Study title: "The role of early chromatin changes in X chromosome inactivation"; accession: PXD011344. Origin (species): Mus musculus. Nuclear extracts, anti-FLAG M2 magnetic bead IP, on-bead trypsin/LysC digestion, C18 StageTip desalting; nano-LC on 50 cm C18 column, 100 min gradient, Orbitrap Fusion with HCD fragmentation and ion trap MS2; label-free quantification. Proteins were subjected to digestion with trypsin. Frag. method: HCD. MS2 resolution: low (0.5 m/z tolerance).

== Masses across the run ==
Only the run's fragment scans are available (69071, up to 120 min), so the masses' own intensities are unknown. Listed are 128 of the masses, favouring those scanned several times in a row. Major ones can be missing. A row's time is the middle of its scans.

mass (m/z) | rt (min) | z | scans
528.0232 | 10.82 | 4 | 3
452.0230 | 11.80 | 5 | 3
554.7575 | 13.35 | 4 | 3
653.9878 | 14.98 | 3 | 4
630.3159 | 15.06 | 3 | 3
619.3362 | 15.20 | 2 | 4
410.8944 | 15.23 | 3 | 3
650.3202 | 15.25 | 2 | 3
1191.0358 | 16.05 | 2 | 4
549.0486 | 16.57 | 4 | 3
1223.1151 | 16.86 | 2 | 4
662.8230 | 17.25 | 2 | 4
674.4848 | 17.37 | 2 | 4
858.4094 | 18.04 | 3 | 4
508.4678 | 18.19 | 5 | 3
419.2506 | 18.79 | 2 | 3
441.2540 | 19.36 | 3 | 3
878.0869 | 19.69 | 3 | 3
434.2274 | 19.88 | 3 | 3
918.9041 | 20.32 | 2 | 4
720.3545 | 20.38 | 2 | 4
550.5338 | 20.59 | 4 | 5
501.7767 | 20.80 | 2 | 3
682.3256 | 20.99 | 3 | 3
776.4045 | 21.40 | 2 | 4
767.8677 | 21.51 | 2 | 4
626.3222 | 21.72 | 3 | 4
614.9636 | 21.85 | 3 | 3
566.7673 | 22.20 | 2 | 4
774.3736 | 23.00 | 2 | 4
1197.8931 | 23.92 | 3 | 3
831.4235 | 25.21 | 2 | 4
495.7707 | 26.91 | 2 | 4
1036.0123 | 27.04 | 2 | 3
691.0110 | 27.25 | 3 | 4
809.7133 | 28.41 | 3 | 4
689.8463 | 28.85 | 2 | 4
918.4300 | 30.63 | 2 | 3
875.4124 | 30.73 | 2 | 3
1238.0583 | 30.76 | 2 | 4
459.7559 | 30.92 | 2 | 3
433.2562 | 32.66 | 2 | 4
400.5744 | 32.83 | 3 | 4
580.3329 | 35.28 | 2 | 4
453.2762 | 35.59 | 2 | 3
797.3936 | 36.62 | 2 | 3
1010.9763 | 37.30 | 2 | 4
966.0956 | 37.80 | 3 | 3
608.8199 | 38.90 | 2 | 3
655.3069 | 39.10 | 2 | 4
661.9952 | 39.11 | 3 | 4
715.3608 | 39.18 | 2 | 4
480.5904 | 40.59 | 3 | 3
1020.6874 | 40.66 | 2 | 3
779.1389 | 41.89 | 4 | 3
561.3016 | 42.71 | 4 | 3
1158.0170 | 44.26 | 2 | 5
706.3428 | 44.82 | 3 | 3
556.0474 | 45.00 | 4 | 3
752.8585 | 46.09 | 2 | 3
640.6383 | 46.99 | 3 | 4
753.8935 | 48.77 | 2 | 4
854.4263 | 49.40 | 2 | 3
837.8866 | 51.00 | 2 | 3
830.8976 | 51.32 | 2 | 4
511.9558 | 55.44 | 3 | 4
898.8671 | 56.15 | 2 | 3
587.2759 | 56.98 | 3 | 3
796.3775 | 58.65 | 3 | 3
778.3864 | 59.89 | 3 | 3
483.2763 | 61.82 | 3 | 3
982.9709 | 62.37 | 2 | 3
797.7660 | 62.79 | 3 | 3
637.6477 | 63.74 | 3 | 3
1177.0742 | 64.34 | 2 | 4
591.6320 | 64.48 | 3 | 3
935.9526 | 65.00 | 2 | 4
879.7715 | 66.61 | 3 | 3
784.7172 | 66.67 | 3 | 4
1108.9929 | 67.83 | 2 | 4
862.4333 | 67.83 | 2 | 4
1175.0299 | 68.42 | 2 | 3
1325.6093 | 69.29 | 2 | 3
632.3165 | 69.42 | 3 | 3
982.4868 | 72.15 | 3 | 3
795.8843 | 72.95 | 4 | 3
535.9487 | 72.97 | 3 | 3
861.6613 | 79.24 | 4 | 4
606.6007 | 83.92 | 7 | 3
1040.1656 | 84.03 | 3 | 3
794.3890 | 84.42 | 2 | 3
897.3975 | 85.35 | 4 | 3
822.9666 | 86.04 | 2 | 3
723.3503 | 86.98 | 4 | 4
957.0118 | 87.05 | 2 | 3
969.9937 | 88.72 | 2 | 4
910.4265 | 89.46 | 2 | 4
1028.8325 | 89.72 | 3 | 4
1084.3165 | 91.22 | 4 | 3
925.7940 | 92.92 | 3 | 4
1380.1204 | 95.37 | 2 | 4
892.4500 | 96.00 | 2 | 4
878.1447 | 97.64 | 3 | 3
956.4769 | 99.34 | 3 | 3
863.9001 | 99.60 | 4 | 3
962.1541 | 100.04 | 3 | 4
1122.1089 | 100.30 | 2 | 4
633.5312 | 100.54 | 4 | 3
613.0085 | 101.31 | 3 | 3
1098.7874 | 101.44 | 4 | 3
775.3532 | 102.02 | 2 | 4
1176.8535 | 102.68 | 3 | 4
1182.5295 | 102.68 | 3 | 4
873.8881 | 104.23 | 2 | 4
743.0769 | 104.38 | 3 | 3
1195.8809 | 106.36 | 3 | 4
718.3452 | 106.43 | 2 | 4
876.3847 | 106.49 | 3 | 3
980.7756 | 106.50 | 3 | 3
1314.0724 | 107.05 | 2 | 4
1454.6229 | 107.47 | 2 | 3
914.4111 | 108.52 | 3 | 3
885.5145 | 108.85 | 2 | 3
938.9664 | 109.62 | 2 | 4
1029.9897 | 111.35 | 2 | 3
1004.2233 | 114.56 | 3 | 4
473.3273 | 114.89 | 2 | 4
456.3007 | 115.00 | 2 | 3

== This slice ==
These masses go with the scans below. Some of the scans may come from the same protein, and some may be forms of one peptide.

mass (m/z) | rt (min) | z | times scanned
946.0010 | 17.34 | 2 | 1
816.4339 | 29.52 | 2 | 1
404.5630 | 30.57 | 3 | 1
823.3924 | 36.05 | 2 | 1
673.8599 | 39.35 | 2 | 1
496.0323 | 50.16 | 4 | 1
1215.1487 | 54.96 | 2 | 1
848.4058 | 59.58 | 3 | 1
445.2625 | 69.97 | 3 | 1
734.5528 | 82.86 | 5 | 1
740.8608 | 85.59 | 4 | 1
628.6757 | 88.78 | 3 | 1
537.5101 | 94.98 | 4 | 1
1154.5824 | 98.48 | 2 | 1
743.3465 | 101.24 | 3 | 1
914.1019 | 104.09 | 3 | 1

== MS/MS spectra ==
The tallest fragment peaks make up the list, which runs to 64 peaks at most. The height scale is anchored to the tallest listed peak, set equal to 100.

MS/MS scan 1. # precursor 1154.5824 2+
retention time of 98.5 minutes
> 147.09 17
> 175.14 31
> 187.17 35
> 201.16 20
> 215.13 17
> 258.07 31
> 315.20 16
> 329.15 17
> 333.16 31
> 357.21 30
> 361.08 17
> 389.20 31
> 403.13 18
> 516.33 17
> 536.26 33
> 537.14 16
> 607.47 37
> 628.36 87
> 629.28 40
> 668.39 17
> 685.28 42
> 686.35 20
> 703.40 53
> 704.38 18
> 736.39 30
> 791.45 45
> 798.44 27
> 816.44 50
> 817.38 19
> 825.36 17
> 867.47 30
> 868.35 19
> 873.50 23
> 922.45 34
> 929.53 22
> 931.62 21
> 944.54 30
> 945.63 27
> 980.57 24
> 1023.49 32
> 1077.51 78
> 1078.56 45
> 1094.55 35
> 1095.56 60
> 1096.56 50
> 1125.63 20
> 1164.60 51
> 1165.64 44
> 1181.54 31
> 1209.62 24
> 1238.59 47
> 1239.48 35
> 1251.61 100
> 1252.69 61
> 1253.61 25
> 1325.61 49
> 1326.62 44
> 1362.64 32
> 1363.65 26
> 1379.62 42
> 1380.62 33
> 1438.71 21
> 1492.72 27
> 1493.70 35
Fragment assignments:
147.09	y_1 +K
389.20	y_4 +GNA
536.26	y_5 +F
607.47	y_6 +A
736.39	y_7 +E
867.47	y_8 +M
980.57	y_9 +I
1077.51	y_10 +P
1164.60	y_11 +S
1251.61	y_12 +S
1379.62	y_13 +Q
1492.72	y_14 +L
703.40	b_7
816.44	b_8 +I
929.53	b_9 +L
201.16	y_2-NH3
315.20	y_3-NH3
258.07	b_3-H2O
357.21	b_4-H2O
685.28	b_7-H2O
798.44	b_8-H2O
704.38	b_7 isotope
817.38	b_8 isotope
868.35	y_8 isotope
1078.56	y_10 isotope
1165.64	y_11 isotope
1252.69	y_12 isotope
1380.62	y_13 isotope
Interpretation: TSSVEQAILQSSPIMEAFGNAK [99%]
From: Unconventional myosin-X (Myo10, F8VQB6)

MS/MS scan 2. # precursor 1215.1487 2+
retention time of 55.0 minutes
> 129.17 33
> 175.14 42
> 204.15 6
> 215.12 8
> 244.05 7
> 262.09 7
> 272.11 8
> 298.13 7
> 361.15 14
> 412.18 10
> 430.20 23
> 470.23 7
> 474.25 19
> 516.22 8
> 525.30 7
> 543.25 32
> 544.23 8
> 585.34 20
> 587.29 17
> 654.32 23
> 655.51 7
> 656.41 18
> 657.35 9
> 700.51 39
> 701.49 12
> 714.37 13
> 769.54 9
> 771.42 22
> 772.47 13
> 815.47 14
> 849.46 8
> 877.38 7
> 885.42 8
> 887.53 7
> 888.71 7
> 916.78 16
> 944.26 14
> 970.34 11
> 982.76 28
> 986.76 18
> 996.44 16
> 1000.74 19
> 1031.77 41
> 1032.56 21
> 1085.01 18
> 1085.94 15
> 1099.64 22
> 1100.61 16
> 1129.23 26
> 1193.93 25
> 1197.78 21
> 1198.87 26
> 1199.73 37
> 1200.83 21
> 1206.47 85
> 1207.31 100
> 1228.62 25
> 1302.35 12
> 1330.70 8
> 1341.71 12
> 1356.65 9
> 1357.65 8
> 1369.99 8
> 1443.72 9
Fragment assignments:
175.14	y_1 +R
361.15	y_3 +AD
474.25	y_4 +L
587.29	y_5 +I
700.51	y_6 +I
815.47	y_7 +D
1099.64	y_10 +NGI
1228.62	y_11 +E
1356.65	y_12 +K
1443.72	y_13 +S
887.53	y_16^2 +DNT
944.26	y_17^2 +I
1000.74	y_18^2 +I
1129.23	y_20^2 +KE
430.20	b_4
543.25	b_5 +I
656.41	b_6 +I
771.42	b_7 +D
885.42	b_8 +N
1330.70	b_12
272.11	y_2-H2O
412.18	b_4-H2O
525.30	b_5-H2O
1206.47	prec-H2O^2
544.23	b_5 isotope
657.35	b_6 isotope
701.49	y_6 isotope
772.47	b_7 isotope
1100.61	y_10 isotope
1357.65	y_12 isotope
Interpretation: TAKEIIDNTSKENGIDIILADR [99%]
From: Unconventional myosin-X (Myo10, F8VQB6)

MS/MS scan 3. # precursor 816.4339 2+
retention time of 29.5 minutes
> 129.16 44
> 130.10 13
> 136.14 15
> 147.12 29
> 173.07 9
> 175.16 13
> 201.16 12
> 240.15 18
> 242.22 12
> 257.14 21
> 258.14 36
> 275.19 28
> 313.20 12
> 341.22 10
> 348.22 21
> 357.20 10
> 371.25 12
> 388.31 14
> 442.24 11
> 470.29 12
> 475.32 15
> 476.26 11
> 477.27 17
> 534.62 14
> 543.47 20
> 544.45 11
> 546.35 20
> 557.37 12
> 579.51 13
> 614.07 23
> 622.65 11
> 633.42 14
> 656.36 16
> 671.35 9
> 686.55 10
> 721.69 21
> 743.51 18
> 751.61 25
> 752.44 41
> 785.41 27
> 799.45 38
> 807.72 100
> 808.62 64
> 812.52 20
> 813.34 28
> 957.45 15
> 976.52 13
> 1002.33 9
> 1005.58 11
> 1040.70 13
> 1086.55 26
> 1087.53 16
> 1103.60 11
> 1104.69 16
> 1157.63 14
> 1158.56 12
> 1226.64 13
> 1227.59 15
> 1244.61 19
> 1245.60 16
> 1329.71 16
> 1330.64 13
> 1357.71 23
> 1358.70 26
Fragment assignments:
147.12	y_1 +K
275.19	y_2 +Q
388.31	y_3 +L
475.32	y_4 +S
546.35	y_5 +A
976.52	y_9
656.36	b_5
957.45	b_8 +SLT
1086.55	b_9 +E
1157.63	b_10 +A
1244.61	b_11 +S
1357.71	b_12 +L
129.16	y_1-H2O
257.14	y_2-H2O
371.25	y_3-NH3
1226.64	b_11-H2O
1227.59	b_11-NH3
258.14	a_2
743.51	b_6 or b_13^2
1329.71	y_12-NH3 or a_12
807.72	prec-H2O^2
1087.53	b_9 isotope
1158.56	b_10 isotope
1245.60	b_11 isotope
Interpretation: ERQELSLTEASLQK [99%]
From: Unconventional myosin-X (Myo10, F8VQB6)

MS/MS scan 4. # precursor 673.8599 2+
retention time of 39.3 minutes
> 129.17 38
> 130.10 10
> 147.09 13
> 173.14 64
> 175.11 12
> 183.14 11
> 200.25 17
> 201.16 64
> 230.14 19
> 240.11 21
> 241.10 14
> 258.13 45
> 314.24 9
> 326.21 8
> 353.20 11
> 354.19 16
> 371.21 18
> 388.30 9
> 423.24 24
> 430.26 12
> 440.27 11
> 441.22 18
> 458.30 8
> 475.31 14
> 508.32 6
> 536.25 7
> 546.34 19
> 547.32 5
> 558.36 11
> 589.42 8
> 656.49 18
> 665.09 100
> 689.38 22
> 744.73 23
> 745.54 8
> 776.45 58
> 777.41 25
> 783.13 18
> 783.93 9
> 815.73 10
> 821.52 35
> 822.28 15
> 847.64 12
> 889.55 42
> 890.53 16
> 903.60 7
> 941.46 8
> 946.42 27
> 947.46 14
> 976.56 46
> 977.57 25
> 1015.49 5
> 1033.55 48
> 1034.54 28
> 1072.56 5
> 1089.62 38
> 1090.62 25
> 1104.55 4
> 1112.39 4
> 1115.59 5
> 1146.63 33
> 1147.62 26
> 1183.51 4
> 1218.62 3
Relative to scan 3, the neutral mass is about 285.15 Da lighter. Shared peaks include that scan's y_1, y_3, y_4, y_5 and y_9. Moved by the same mass: that scan's b_5 to 371.21 (b_3 here), b_12 to 1072.56 (b_10 here).
Fragment assignments:
147.09	y_1 +K
388.30	y_3 +LQ
475.31	y_4 +S
546.34	y_5 +A
776.45	y_7 +TE
889.55	y_8 +L
976.56	y_9 +S
1089.62	y_10 +L
1218.62	y_11 +E
258.13	b_2 +QE
371.21	b_3 +L
458.30	b_4 +S
1072.56	b_10
129.17	y_1-H2O
536.25	y_10-H2O^2
240.11	b_2-H2O
353.20	b_3-H2O
354.19	b_3-NH3
440.27	b_4-H2O
441.22	b_4-NH3
941.46	b_9-H2O
1183.51	b_11-NH3
230.14	a_2
430.26	a_4
665.09	prec-H2O^2
547.32	y_5 isotope
777.41	y_7 isotope
890.53	y_8 isotope
977.57	y_9 isotope
1090.62	y_10 isotope
Interpretation: QELSLTEASLQK [99%]
From: Unconventional myosin-X (Myo10, F8VQB6)

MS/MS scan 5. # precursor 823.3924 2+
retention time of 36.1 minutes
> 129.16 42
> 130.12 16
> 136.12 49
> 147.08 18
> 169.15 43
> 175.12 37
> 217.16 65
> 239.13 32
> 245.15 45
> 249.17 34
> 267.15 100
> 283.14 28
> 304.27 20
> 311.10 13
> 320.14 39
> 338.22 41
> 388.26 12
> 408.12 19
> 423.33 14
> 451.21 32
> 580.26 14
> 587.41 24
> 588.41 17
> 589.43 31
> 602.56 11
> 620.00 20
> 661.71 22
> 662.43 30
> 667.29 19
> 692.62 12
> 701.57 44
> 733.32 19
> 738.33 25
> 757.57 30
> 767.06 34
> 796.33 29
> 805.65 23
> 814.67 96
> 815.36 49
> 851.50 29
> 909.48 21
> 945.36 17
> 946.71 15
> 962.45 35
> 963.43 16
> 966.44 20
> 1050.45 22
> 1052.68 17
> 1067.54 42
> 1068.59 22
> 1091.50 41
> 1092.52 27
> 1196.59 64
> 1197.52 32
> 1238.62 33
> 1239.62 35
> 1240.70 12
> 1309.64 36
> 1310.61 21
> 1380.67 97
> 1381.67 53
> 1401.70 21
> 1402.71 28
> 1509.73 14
Fragment assignments:
147.08	y_1 +K
388.26	y_3 +KL
733.32	y_6 +SEE
962.45	y_8 +ND
1091.50	y_9 +E
1238.62	y_10 +F
620.00	y_10^2
1401.70	y_11 +Y
701.57	y_11^2
767.06	y_12^2 +M
245.15	b_2 +LM
408.12	b_3 +Y
129.16	y_1-H2O
945.36	y_8-NH3
217.16	a_2
814.67	prec-H2O^2
815.36	prec-NH3^2
136.12	imm. Y
963.43	y_8 isotope
1092.52	y_9 isotope
Interpretation: LMYFENDSEEKLK [99%]
From: Unconventional myosin-X (Myo10, F8VQB6)

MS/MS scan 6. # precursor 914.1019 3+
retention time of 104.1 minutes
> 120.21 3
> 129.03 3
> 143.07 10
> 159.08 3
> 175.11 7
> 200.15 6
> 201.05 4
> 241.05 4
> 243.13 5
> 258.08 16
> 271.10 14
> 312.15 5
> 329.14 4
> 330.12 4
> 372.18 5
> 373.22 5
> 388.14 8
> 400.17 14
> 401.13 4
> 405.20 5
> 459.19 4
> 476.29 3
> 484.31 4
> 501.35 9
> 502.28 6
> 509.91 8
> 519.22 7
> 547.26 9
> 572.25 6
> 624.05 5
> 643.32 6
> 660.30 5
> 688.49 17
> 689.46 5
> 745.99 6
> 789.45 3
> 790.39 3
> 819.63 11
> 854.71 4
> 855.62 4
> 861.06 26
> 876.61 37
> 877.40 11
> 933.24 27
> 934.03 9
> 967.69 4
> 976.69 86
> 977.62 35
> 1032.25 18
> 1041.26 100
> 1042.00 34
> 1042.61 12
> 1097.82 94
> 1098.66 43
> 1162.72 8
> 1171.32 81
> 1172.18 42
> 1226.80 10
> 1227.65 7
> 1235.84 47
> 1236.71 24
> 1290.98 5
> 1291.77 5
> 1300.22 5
Fragment assignments:
175.11	y_1 +R
509.91	y_8^2
624.05	y_10^2 +ID
688.49	y_11^2 +E
745.99	y_12^2 +D
819.63	y_13^2 +F
876.61	y_14^2 +N
933.24	y_15^2 +L
976.69	y_16^2 +S
1041.26	y_17^2 +E
1097.82	y_18^2 +L
1171.32	y_19^2 +F
1235.84	y_20^2 +E
143.07	b_2 +AA
271.10	b_3 +Q
400.17	b_4 +E
547.26	b_5 +F
660.30	b_6 +L
789.45	b_7 +E
1032.25	y_17-H2O^2
1226.80	y_20-H2O^2
643.32	b_6-NH3
243.13	a_3
372.18	a_4
519.22	a_5
120.21	imm. F
401.13	b_4 isotope
Interpretation: AAQEFLESLNFDEIDECVRNIER [99%]
From: Unconventional myosin-X (Myo10, F8VQB6)

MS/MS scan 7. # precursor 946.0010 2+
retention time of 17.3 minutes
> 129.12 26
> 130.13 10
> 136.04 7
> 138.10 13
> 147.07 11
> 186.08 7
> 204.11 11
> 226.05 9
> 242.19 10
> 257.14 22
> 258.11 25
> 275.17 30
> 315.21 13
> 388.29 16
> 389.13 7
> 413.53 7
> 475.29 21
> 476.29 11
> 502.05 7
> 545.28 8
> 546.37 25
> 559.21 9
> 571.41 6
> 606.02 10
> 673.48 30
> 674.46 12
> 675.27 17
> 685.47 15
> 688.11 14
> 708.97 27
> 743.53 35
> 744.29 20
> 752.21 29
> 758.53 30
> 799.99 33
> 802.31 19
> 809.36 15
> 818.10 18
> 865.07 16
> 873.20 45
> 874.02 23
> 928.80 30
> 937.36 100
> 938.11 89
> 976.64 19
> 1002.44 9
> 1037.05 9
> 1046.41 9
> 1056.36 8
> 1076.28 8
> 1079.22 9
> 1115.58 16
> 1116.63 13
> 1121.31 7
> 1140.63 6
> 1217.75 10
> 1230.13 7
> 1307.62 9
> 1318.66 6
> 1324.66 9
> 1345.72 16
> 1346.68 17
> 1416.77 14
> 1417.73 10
Compared with scan 3, this peptide measures about 259.13 Da heavier. The peaks in common include scan 3's y_1, y_2, y_3, y_4, y_5 and y_9. Shifted by that mass: scan 3's b_9 to 1345.72 (b_11 here), b_10 to 1416.77 (b_12 here).
Fragment assignments:
147.07	y_1 +K
275.17	y_2 +Q
388.29	y_3 +L
475.29	y_4 +S
546.37	y_5 +A
675.27	y_6 +E
976.64	y_9 +SLT
1346.68	y_12 +QEL
545.28	b_4
802.31	b_6 +QE
1002.44	b_8 +LS
502.05	b_8^2
1115.58	b_9 +L
1345.72	b_11 +TE
1416.77	b_12 +A
708.97	b_12^2
873.20	b_15^2 +SLQ
129.12	y_1-H2O
257.14	y_2-H2O
258.11	y_2-NH3
242.19	b_2-H2O
799.99	b_14-H2O^2
673.48	b_5 or b_11^2
937.36	prec-H2O^2
1116.63	b_9 isotope
1417.73	b_12 isotope
Interpretation: MKERQELSLTEASLQK [99%]
From: Unconventional myosin-X (Myo10, F8VQB6)

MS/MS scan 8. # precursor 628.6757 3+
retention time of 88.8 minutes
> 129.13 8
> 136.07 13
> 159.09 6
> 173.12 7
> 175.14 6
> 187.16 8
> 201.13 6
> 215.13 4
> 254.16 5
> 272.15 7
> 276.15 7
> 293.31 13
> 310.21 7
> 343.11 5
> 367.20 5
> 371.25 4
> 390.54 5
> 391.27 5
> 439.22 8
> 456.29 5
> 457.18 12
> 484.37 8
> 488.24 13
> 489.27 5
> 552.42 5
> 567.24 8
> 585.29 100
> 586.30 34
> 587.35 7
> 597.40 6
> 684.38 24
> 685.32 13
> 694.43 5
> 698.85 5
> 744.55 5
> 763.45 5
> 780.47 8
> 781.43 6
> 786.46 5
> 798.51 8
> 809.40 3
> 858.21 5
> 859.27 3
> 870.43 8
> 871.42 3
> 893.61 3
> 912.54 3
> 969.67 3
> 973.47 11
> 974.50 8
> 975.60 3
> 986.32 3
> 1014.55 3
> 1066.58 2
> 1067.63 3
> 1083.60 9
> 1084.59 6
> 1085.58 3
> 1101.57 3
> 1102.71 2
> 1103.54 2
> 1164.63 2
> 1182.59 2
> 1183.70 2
Fragment assignments:
276.15	y_2 +EK
391.27	y_3 +D
488.24	y_4 +P
585.29	y_5 +P
293.31	y_5^2
684.38	y_6 +V
870.43	y_8 +SV
973.47	y_9 +C
272.15	b_3 +LGT
484.37	b_5 +LV
597.40	b_6 +L
798.51	b_8 +NS
1014.55	b_10 +LC
1101.57	b_11 +S
129.13	y_1-H2O
567.24	y_5-H2O
254.16	b_3-H2O
367.20	b_4-H2O
694.43	b_7-NH3
780.47	b_8-H2O
1083.60	b_11-H2O
489.27	y_4 isotope
586.30	y_5 isotope
685.32	y_6 isotope
871.42	y_8 isotope
974.50	y_9 isotope
1102.71	b_11 isotope
Interpretation: LGTLVLNSLCSVVPPDEK [99%]
From: Unconventional myosin-X (Myo10, F8VQB6)

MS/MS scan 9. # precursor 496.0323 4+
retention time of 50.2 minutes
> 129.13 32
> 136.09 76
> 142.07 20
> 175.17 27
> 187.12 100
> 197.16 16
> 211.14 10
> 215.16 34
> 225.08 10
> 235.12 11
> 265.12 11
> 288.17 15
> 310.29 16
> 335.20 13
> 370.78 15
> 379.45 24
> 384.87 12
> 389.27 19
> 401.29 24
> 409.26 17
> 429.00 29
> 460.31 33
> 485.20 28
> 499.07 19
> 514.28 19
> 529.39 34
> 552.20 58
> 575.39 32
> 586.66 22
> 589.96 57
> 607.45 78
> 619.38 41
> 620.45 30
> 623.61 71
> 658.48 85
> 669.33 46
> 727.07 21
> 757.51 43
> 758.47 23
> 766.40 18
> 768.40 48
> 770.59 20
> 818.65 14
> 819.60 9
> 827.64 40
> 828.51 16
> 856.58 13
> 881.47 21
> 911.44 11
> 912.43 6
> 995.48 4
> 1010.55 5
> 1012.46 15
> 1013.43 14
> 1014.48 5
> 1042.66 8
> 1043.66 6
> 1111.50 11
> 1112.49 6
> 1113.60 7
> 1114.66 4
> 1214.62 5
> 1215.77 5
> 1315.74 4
Fragment assignments:
175.17	y_1 +R
288.17	y_2 +I
401.29	y_3 +L
529.39	y_4 +K
658.48	y_5 +E
757.51	y_6 +V
379.45	y_6^2
856.58	y_7 +V
429.00	y_7^2
1042.66	y_9 +GE
1113.60	y_10 +A
1214.62	y_11 +T
1315.74	y_12 +T
485.20	y_13^3 +H
770.59	y_14^2 +S
514.28	y_14^3
827.64	y_15^2 +N
552.20	y_15^3
589.96	y_16^3 +I
623.61	y_17^3 +T
215.16	b_2 +IT
499.07	b_10^2
818.65	y_15-H2O^2
197.16	b_2-H2O
310.29	b_3-H2O
187.12	a_2
265.12	y_4^2 or b_5^2
727.07	y_13^2 or b_14^2
758.47	y_6 isotope
1043.66	y_9 isotope
1114.66	y_10 isotope
1215.77	y_11 isotope
Interpretation: ITINSHTTAGEVVEKLIR [99%]
From: Unconventional myosin-X (Myo10, F8VQB6)

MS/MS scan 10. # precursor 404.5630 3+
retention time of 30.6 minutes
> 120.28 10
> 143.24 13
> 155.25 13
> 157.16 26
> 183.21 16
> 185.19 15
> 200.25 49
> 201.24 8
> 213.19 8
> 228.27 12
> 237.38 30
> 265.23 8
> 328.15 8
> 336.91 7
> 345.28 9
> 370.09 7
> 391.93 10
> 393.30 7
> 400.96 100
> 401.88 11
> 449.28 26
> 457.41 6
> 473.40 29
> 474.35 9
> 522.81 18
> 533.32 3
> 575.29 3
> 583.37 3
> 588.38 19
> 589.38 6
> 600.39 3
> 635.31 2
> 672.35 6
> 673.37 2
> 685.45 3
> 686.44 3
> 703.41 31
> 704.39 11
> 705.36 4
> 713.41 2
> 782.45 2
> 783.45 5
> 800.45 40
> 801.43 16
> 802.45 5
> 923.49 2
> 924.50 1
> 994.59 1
Fragment assignments:
473.40	y_4
237.38	y_4^2
588.38	y_5 +D
703.41	y_6 +D
800.45	y_7 +P
400.96	y_7^2
457.41	y_8^2 +L
228.27	b_2 +NL
533.32	b_10^2
685.45	y_6-H2O
686.44	y_6-NH3
782.45	y_7-H2O
783.45	y_7-NH3
391.93	y_7-H2O^2
200.25	a_2
474.35	y_4 isotope
589.38	y_5 isotope
704.39	y_6 isotope
801.43	y_7 isotope
Interpretation: NLALPDDIRGK [99%]
From: Unconventional myosin-X (Myo10, F8VQB6)

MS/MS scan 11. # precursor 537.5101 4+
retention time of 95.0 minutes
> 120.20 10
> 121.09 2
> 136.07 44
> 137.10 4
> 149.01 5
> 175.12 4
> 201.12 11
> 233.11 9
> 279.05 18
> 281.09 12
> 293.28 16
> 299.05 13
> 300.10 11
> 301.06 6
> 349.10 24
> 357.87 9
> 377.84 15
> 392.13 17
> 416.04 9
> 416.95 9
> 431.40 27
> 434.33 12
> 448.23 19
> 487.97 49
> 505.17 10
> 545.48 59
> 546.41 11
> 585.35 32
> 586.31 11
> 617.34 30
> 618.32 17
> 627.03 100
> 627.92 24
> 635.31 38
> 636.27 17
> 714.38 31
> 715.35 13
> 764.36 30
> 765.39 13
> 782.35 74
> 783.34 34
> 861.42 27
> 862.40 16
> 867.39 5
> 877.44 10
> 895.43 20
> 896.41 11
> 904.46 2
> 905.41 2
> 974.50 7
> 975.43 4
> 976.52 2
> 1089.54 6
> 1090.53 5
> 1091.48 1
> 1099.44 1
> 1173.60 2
Fragment assignments:
175.12	y_1 +R
349.10	y_3 +SS
448.23	y_4 +V
585.35	y_5 +H
293.28	y_5^2
714.38	y_6 +E
861.42	y_7 +F
431.40	y_7^2
974.50	y_8 +L
487.97	y_8^2
1089.54	y_9 +D
545.48	y_9^2
627.03	y_10^2 +Y
505.17	y_12^3 +FI
635.31	b_5
782.35	b_6 +F
392.13	b_6^2
895.43	b_7 +I
1173.60	b_9 +YD
617.34	b_5-H2O
764.36	b_6-H2O
877.44	b_7-H2O
867.39	a_7
357.87	y_6^2 or y_9-H2O^3
120.20	imm. F
136.07	imm. Y
586.31	y_5 isotope
636.27	b_5 isotope
715.35	y_6 isotope
765.39	b_6-H2O isotope
783.34	b_6 isotope
862.40	y_7 isotope
896.41	b_7 isotope
975.43	y_8 isotope
1090.53	y_9 isotope
Interpretation: ESRFDFIYDLFEHVSSR [99%]
From: Unconventional myosin-X (Myo10, F8VQB6)

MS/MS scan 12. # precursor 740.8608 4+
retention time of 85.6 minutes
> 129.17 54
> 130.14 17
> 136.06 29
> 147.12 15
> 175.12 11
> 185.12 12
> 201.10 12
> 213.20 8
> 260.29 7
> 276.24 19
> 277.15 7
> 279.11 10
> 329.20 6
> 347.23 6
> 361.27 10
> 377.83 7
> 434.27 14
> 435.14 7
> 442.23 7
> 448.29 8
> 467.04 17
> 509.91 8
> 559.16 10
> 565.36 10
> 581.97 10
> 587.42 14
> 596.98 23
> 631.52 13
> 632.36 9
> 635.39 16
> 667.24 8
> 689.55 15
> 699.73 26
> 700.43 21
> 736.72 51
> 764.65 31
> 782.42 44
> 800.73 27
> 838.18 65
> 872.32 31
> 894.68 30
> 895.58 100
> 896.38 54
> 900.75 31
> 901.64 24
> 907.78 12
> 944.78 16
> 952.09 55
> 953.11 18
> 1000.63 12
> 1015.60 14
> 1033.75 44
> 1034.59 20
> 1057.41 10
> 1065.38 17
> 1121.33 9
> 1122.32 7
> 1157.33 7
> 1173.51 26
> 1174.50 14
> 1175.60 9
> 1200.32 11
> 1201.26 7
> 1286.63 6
Compared with scan 11, this peptide measures about 813.40 Da heavier. Shared peaks include that scan's b_5, b_6, b_7 and b_9. Moved by the same mass, divided by the ion's charge: scan 11's y_5^2 to 699.73 (y_12^2 here), y_7^2 to 838.18 (y_14^2 here), y_8^2 to 894.68 (y_15^2 here), y_9^2 to 952.09 (y_16^2 here), y_10^2 to 1033.75 (y_17^2 here).
Fragment assignments:
147.12	y_1 +K
260.29	y_2 +L
361.27	y_3 +T
581.97	y_10^2
631.52	y_11^2 +V
699.73	y_12^2 +H
467.04	y_12^3
764.65	y_13^2 +E
838.18	y_14^2 +F
559.16	y_14^3
894.68	y_15^2 +L
596.98	y_15^3
952.09	y_16^2 +D
1033.75	y_17^2 +Y
689.55	y_17^3
944.78	y_23^3
635.39	b_5
782.42	b_6 +F
895.58	b_7 +I
448.29	b_7^2
1173.51	b_9 +YD
1286.63	b_10 +L
1065.38	b_17^2
129.17	y_1-H2O
587.42	b_9^2 or y_5-NH3
736.72	prec-H2O^4
136.06	imm. Y
896.38	b_7 isotope
1174.50	b_9 isotope
Interpretation: ESRFDFIYDLFEHVSSRNNQDTLK [99%]
From: Unconventional myosin-X (Myo10, F8VQB6)

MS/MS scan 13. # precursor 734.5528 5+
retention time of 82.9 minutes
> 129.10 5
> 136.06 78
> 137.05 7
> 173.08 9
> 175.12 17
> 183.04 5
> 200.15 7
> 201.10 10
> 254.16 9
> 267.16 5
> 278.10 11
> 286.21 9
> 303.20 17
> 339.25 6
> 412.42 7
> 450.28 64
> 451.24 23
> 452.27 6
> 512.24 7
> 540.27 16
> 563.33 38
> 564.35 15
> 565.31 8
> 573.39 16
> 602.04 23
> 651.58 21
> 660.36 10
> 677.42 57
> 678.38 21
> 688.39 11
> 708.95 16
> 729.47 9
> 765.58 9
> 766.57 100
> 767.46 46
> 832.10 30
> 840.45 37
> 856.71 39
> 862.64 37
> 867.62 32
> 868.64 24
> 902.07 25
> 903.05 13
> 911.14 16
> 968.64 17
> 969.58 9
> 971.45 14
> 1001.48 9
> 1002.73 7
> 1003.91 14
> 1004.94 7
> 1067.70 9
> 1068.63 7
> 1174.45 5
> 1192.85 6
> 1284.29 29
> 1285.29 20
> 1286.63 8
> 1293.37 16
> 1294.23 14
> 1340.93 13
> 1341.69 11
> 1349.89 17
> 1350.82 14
Fragment assignments:
175.12	y_1 +R
303.20	y_2 +Q
450.28	y_3 +F
563.33	y_4 +L
677.42	y_5 +N
339.25	y_5^2
840.45	y_6 +Y
971.45	y_7 +M
968.64	y_17^2
1003.91	y_18^2 +A
201.10	b_2 +VT
540.27	b_5 +AMH
573.39	b_10^2
602.04	b_11^2 +G
651.58	b_12^2 +V
708.95	b_13^2 +D
766.57	b_14^2 +D
832.10	b_15^2 +M
867.62	b_16^2 +A
911.14	b_17^2 +S
1067.70	b_20^2 +LAE
1192.85	b_22^2 +LH
1293.37	b_25^2 +GGS
862.64	b_25^3
1349.89	b_26^2 +I
286.21	y_2-NH3
660.36	y_5-NH3
183.04	b_2-H2O
254.16	b_3-H2O
902.07	b_17-H2O^2
1284.29	b_25-H2O^2
1340.93	b_26-H2O^2
173.08	a_2
512.24	a_5
136.06	imm. Y
451.24	y_3 isotope
564.35	y_4 isotope
678.38	y_5 isotope
Interpretation: VTAMHPLHEEGVDDMASLAELHGGSIMYNLFQR [99%]
From: Unconventional myosin-X (Myo10, F8VQB6)

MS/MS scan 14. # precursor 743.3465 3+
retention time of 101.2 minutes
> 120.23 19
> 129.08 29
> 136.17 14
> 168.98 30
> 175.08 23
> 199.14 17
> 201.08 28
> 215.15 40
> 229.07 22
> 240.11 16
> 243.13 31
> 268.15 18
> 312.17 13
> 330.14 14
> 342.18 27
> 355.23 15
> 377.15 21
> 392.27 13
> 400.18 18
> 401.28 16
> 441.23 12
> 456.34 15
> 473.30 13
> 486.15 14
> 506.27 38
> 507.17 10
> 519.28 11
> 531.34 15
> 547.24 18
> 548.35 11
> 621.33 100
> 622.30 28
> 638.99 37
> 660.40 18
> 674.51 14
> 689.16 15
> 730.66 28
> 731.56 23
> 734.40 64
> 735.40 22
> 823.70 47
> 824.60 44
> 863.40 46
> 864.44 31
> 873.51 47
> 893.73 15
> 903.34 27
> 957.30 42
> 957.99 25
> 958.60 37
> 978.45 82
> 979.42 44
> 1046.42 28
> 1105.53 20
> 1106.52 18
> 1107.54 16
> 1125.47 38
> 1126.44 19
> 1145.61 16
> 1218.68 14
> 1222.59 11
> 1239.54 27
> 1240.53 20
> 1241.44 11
Relative to scan 6, the neutral mass is about 512.27 Da lighter. Shared peaks include scan 6's b_4, b_5, b_6 and y_1.
Fragment assignments:
175.08	y_1 +R
377.15	y_3 +CV
506.27	y_4 +E
621.33	y_5 +D
734.40	y_6 +I
863.40	y_7 +E
978.45	y_8 +D
1125.47	y_9 +F
1239.54	y_10 +N
400.18	b_4
547.24	b_5 +F
660.40	b_6 +L
674.51	b_12-H2O^2
243.13	a_3
519.28	a_5
120.23	imm. F
507.17	y_4 isotope
622.30	y_5 isotope
735.40	y_6 isotope
864.44	y_7 isotope
979.42	y_8 isotope
1126.44	y_9 isotope
1240.53	y_10 isotope
Interpretation: AAQEFLESLNFDEIDECVR [99%]
From: Unconventional myosin-X (Myo10, F8VQB6)

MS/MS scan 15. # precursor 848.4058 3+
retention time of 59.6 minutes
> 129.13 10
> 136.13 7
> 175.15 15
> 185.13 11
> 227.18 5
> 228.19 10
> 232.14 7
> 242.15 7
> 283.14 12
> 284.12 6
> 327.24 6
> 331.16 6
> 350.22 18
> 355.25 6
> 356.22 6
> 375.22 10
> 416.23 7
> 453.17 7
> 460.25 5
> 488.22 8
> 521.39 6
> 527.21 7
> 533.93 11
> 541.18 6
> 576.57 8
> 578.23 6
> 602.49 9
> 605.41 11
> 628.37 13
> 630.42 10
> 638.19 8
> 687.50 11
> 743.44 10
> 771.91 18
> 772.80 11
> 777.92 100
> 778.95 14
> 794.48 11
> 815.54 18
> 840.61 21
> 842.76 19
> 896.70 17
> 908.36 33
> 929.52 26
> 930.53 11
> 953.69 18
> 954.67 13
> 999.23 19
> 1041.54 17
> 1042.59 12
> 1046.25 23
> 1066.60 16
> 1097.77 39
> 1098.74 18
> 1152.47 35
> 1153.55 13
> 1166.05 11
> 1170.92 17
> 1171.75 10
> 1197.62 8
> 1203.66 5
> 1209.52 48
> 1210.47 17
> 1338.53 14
Fragment assignments:
175.15	y_1 +R
416.23	y_3 +LQ
630.42	y_5 +TL
743.44	y_6 +I
929.52	y_7 +W
1066.60	y_8 +H
533.93	y_8^2
1203.66	y_9 +H
602.49	y_9^2
953.69	y_15^2
1046.25	y_17^2 +NA
1097.77	y_18^2 +C
1166.05	y_19^2 +H
777.92	y_19^3
815.54	y_20^3 +L
350.22	b_3 +VLH
453.17	b_4 +C
227.18	b_4^2
638.19	b_6 +NA
1209.52	b_11
605.41	b_11^2
185.13	a_2
842.76	prec-H2O^3
930.53	y_7 isotope
1210.47	b_11 isotope
Interpretation: VLHCNADTPEEMHHWITLLQR [90%]
From: Unconventional myosin-X (Myo10, F8VQB6)

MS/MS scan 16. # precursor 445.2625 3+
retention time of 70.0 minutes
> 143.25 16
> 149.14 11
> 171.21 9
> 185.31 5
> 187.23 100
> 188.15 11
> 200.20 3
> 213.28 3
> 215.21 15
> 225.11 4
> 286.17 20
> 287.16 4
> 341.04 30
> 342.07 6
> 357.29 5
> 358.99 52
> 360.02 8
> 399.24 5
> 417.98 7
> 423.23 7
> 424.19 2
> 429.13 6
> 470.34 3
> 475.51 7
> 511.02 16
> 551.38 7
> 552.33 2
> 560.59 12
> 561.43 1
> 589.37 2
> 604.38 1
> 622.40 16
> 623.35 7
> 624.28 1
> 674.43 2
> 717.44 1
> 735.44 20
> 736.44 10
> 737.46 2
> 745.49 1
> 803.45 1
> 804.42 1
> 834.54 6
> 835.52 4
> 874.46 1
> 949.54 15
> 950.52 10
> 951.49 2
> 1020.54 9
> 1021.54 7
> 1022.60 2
Fragment assignments:
423.23	y_3 +FEK
622.40	y_5 +AK
735.44	y_6 +L
834.54	y_7 +V
417.98	y_7^2
949.54	y_8 +D
475.51	y_8^2
1020.54	y_9 +A
511.02	y_9^2
341.04	y_9^3
560.59	y_10^2 +V
215.21	b_2 +TI
187.23	a_2
286.17	a_3
424.19	y_3 isotope
623.35	y_5 isotope
736.44	y_6 isotope
835.52	y_7 isotope
950.52	y_8 isotope
1021.54	y_9 isotope
Interpretation: TIVADVLAKFEK [99%]
From: Unconventional myosin-X (Myo10, F8VQB6)

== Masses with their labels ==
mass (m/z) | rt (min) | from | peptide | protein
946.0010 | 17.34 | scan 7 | MKERQELSLTEASLQK | Myo10
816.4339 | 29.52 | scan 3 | ERQELSLTEASLQK | Myo10
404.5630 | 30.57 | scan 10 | NLALPDDIRGK | Myo10
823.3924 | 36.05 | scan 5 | LMYFENDSEEKLK | Myo10
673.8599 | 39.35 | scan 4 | QELSLTEASLQK | Myo10
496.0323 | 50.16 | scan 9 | ITINSHTTAGEVVEKLIR | Myo10
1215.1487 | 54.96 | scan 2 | TAKEIIDNTSKENGIDIILADR | Myo10
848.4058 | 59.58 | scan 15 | VLHCNADTPEEMHHWITLLQR | Myo10
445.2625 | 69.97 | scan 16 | TIVADVLAKFEK | Myo10
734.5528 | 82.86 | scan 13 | VTAMHPLHEEGVDDMASLAELHGGSIMYNLFQR | Myo10
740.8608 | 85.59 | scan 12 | ESRFDFIYDLFEHVSSRNNQDTLK | Myo10
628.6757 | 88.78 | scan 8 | LGTLVLNSLCSVVPPDEK | Myo10
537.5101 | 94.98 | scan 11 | ESRFDFIYDLFEHVSSR | Myo10
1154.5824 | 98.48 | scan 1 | TSSVEQAILQSSPIMEAFGNAK | Myo10
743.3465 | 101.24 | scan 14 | AAQEFLESLNFDEIDECVR | Myo10
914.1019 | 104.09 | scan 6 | AAQEFLESLNFDEIDECVRNIER | Myo10

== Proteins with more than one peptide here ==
- Scans 1, 2, 3, 4, 5, 6, 7, 8, 9, 10, 11, 12, 13, 14, 15 and 16: 16 peptides of Unconventional myosin-X (Myo10, F8VQB6). These scans cover residues 54-86, 190-211, 578-601, 692-702, 902-917, 936-958, 1250-1262, 1269-1290, 1365-1385, 1443-1460, 1718-1735 and 1763-1774 of its 2062 residues.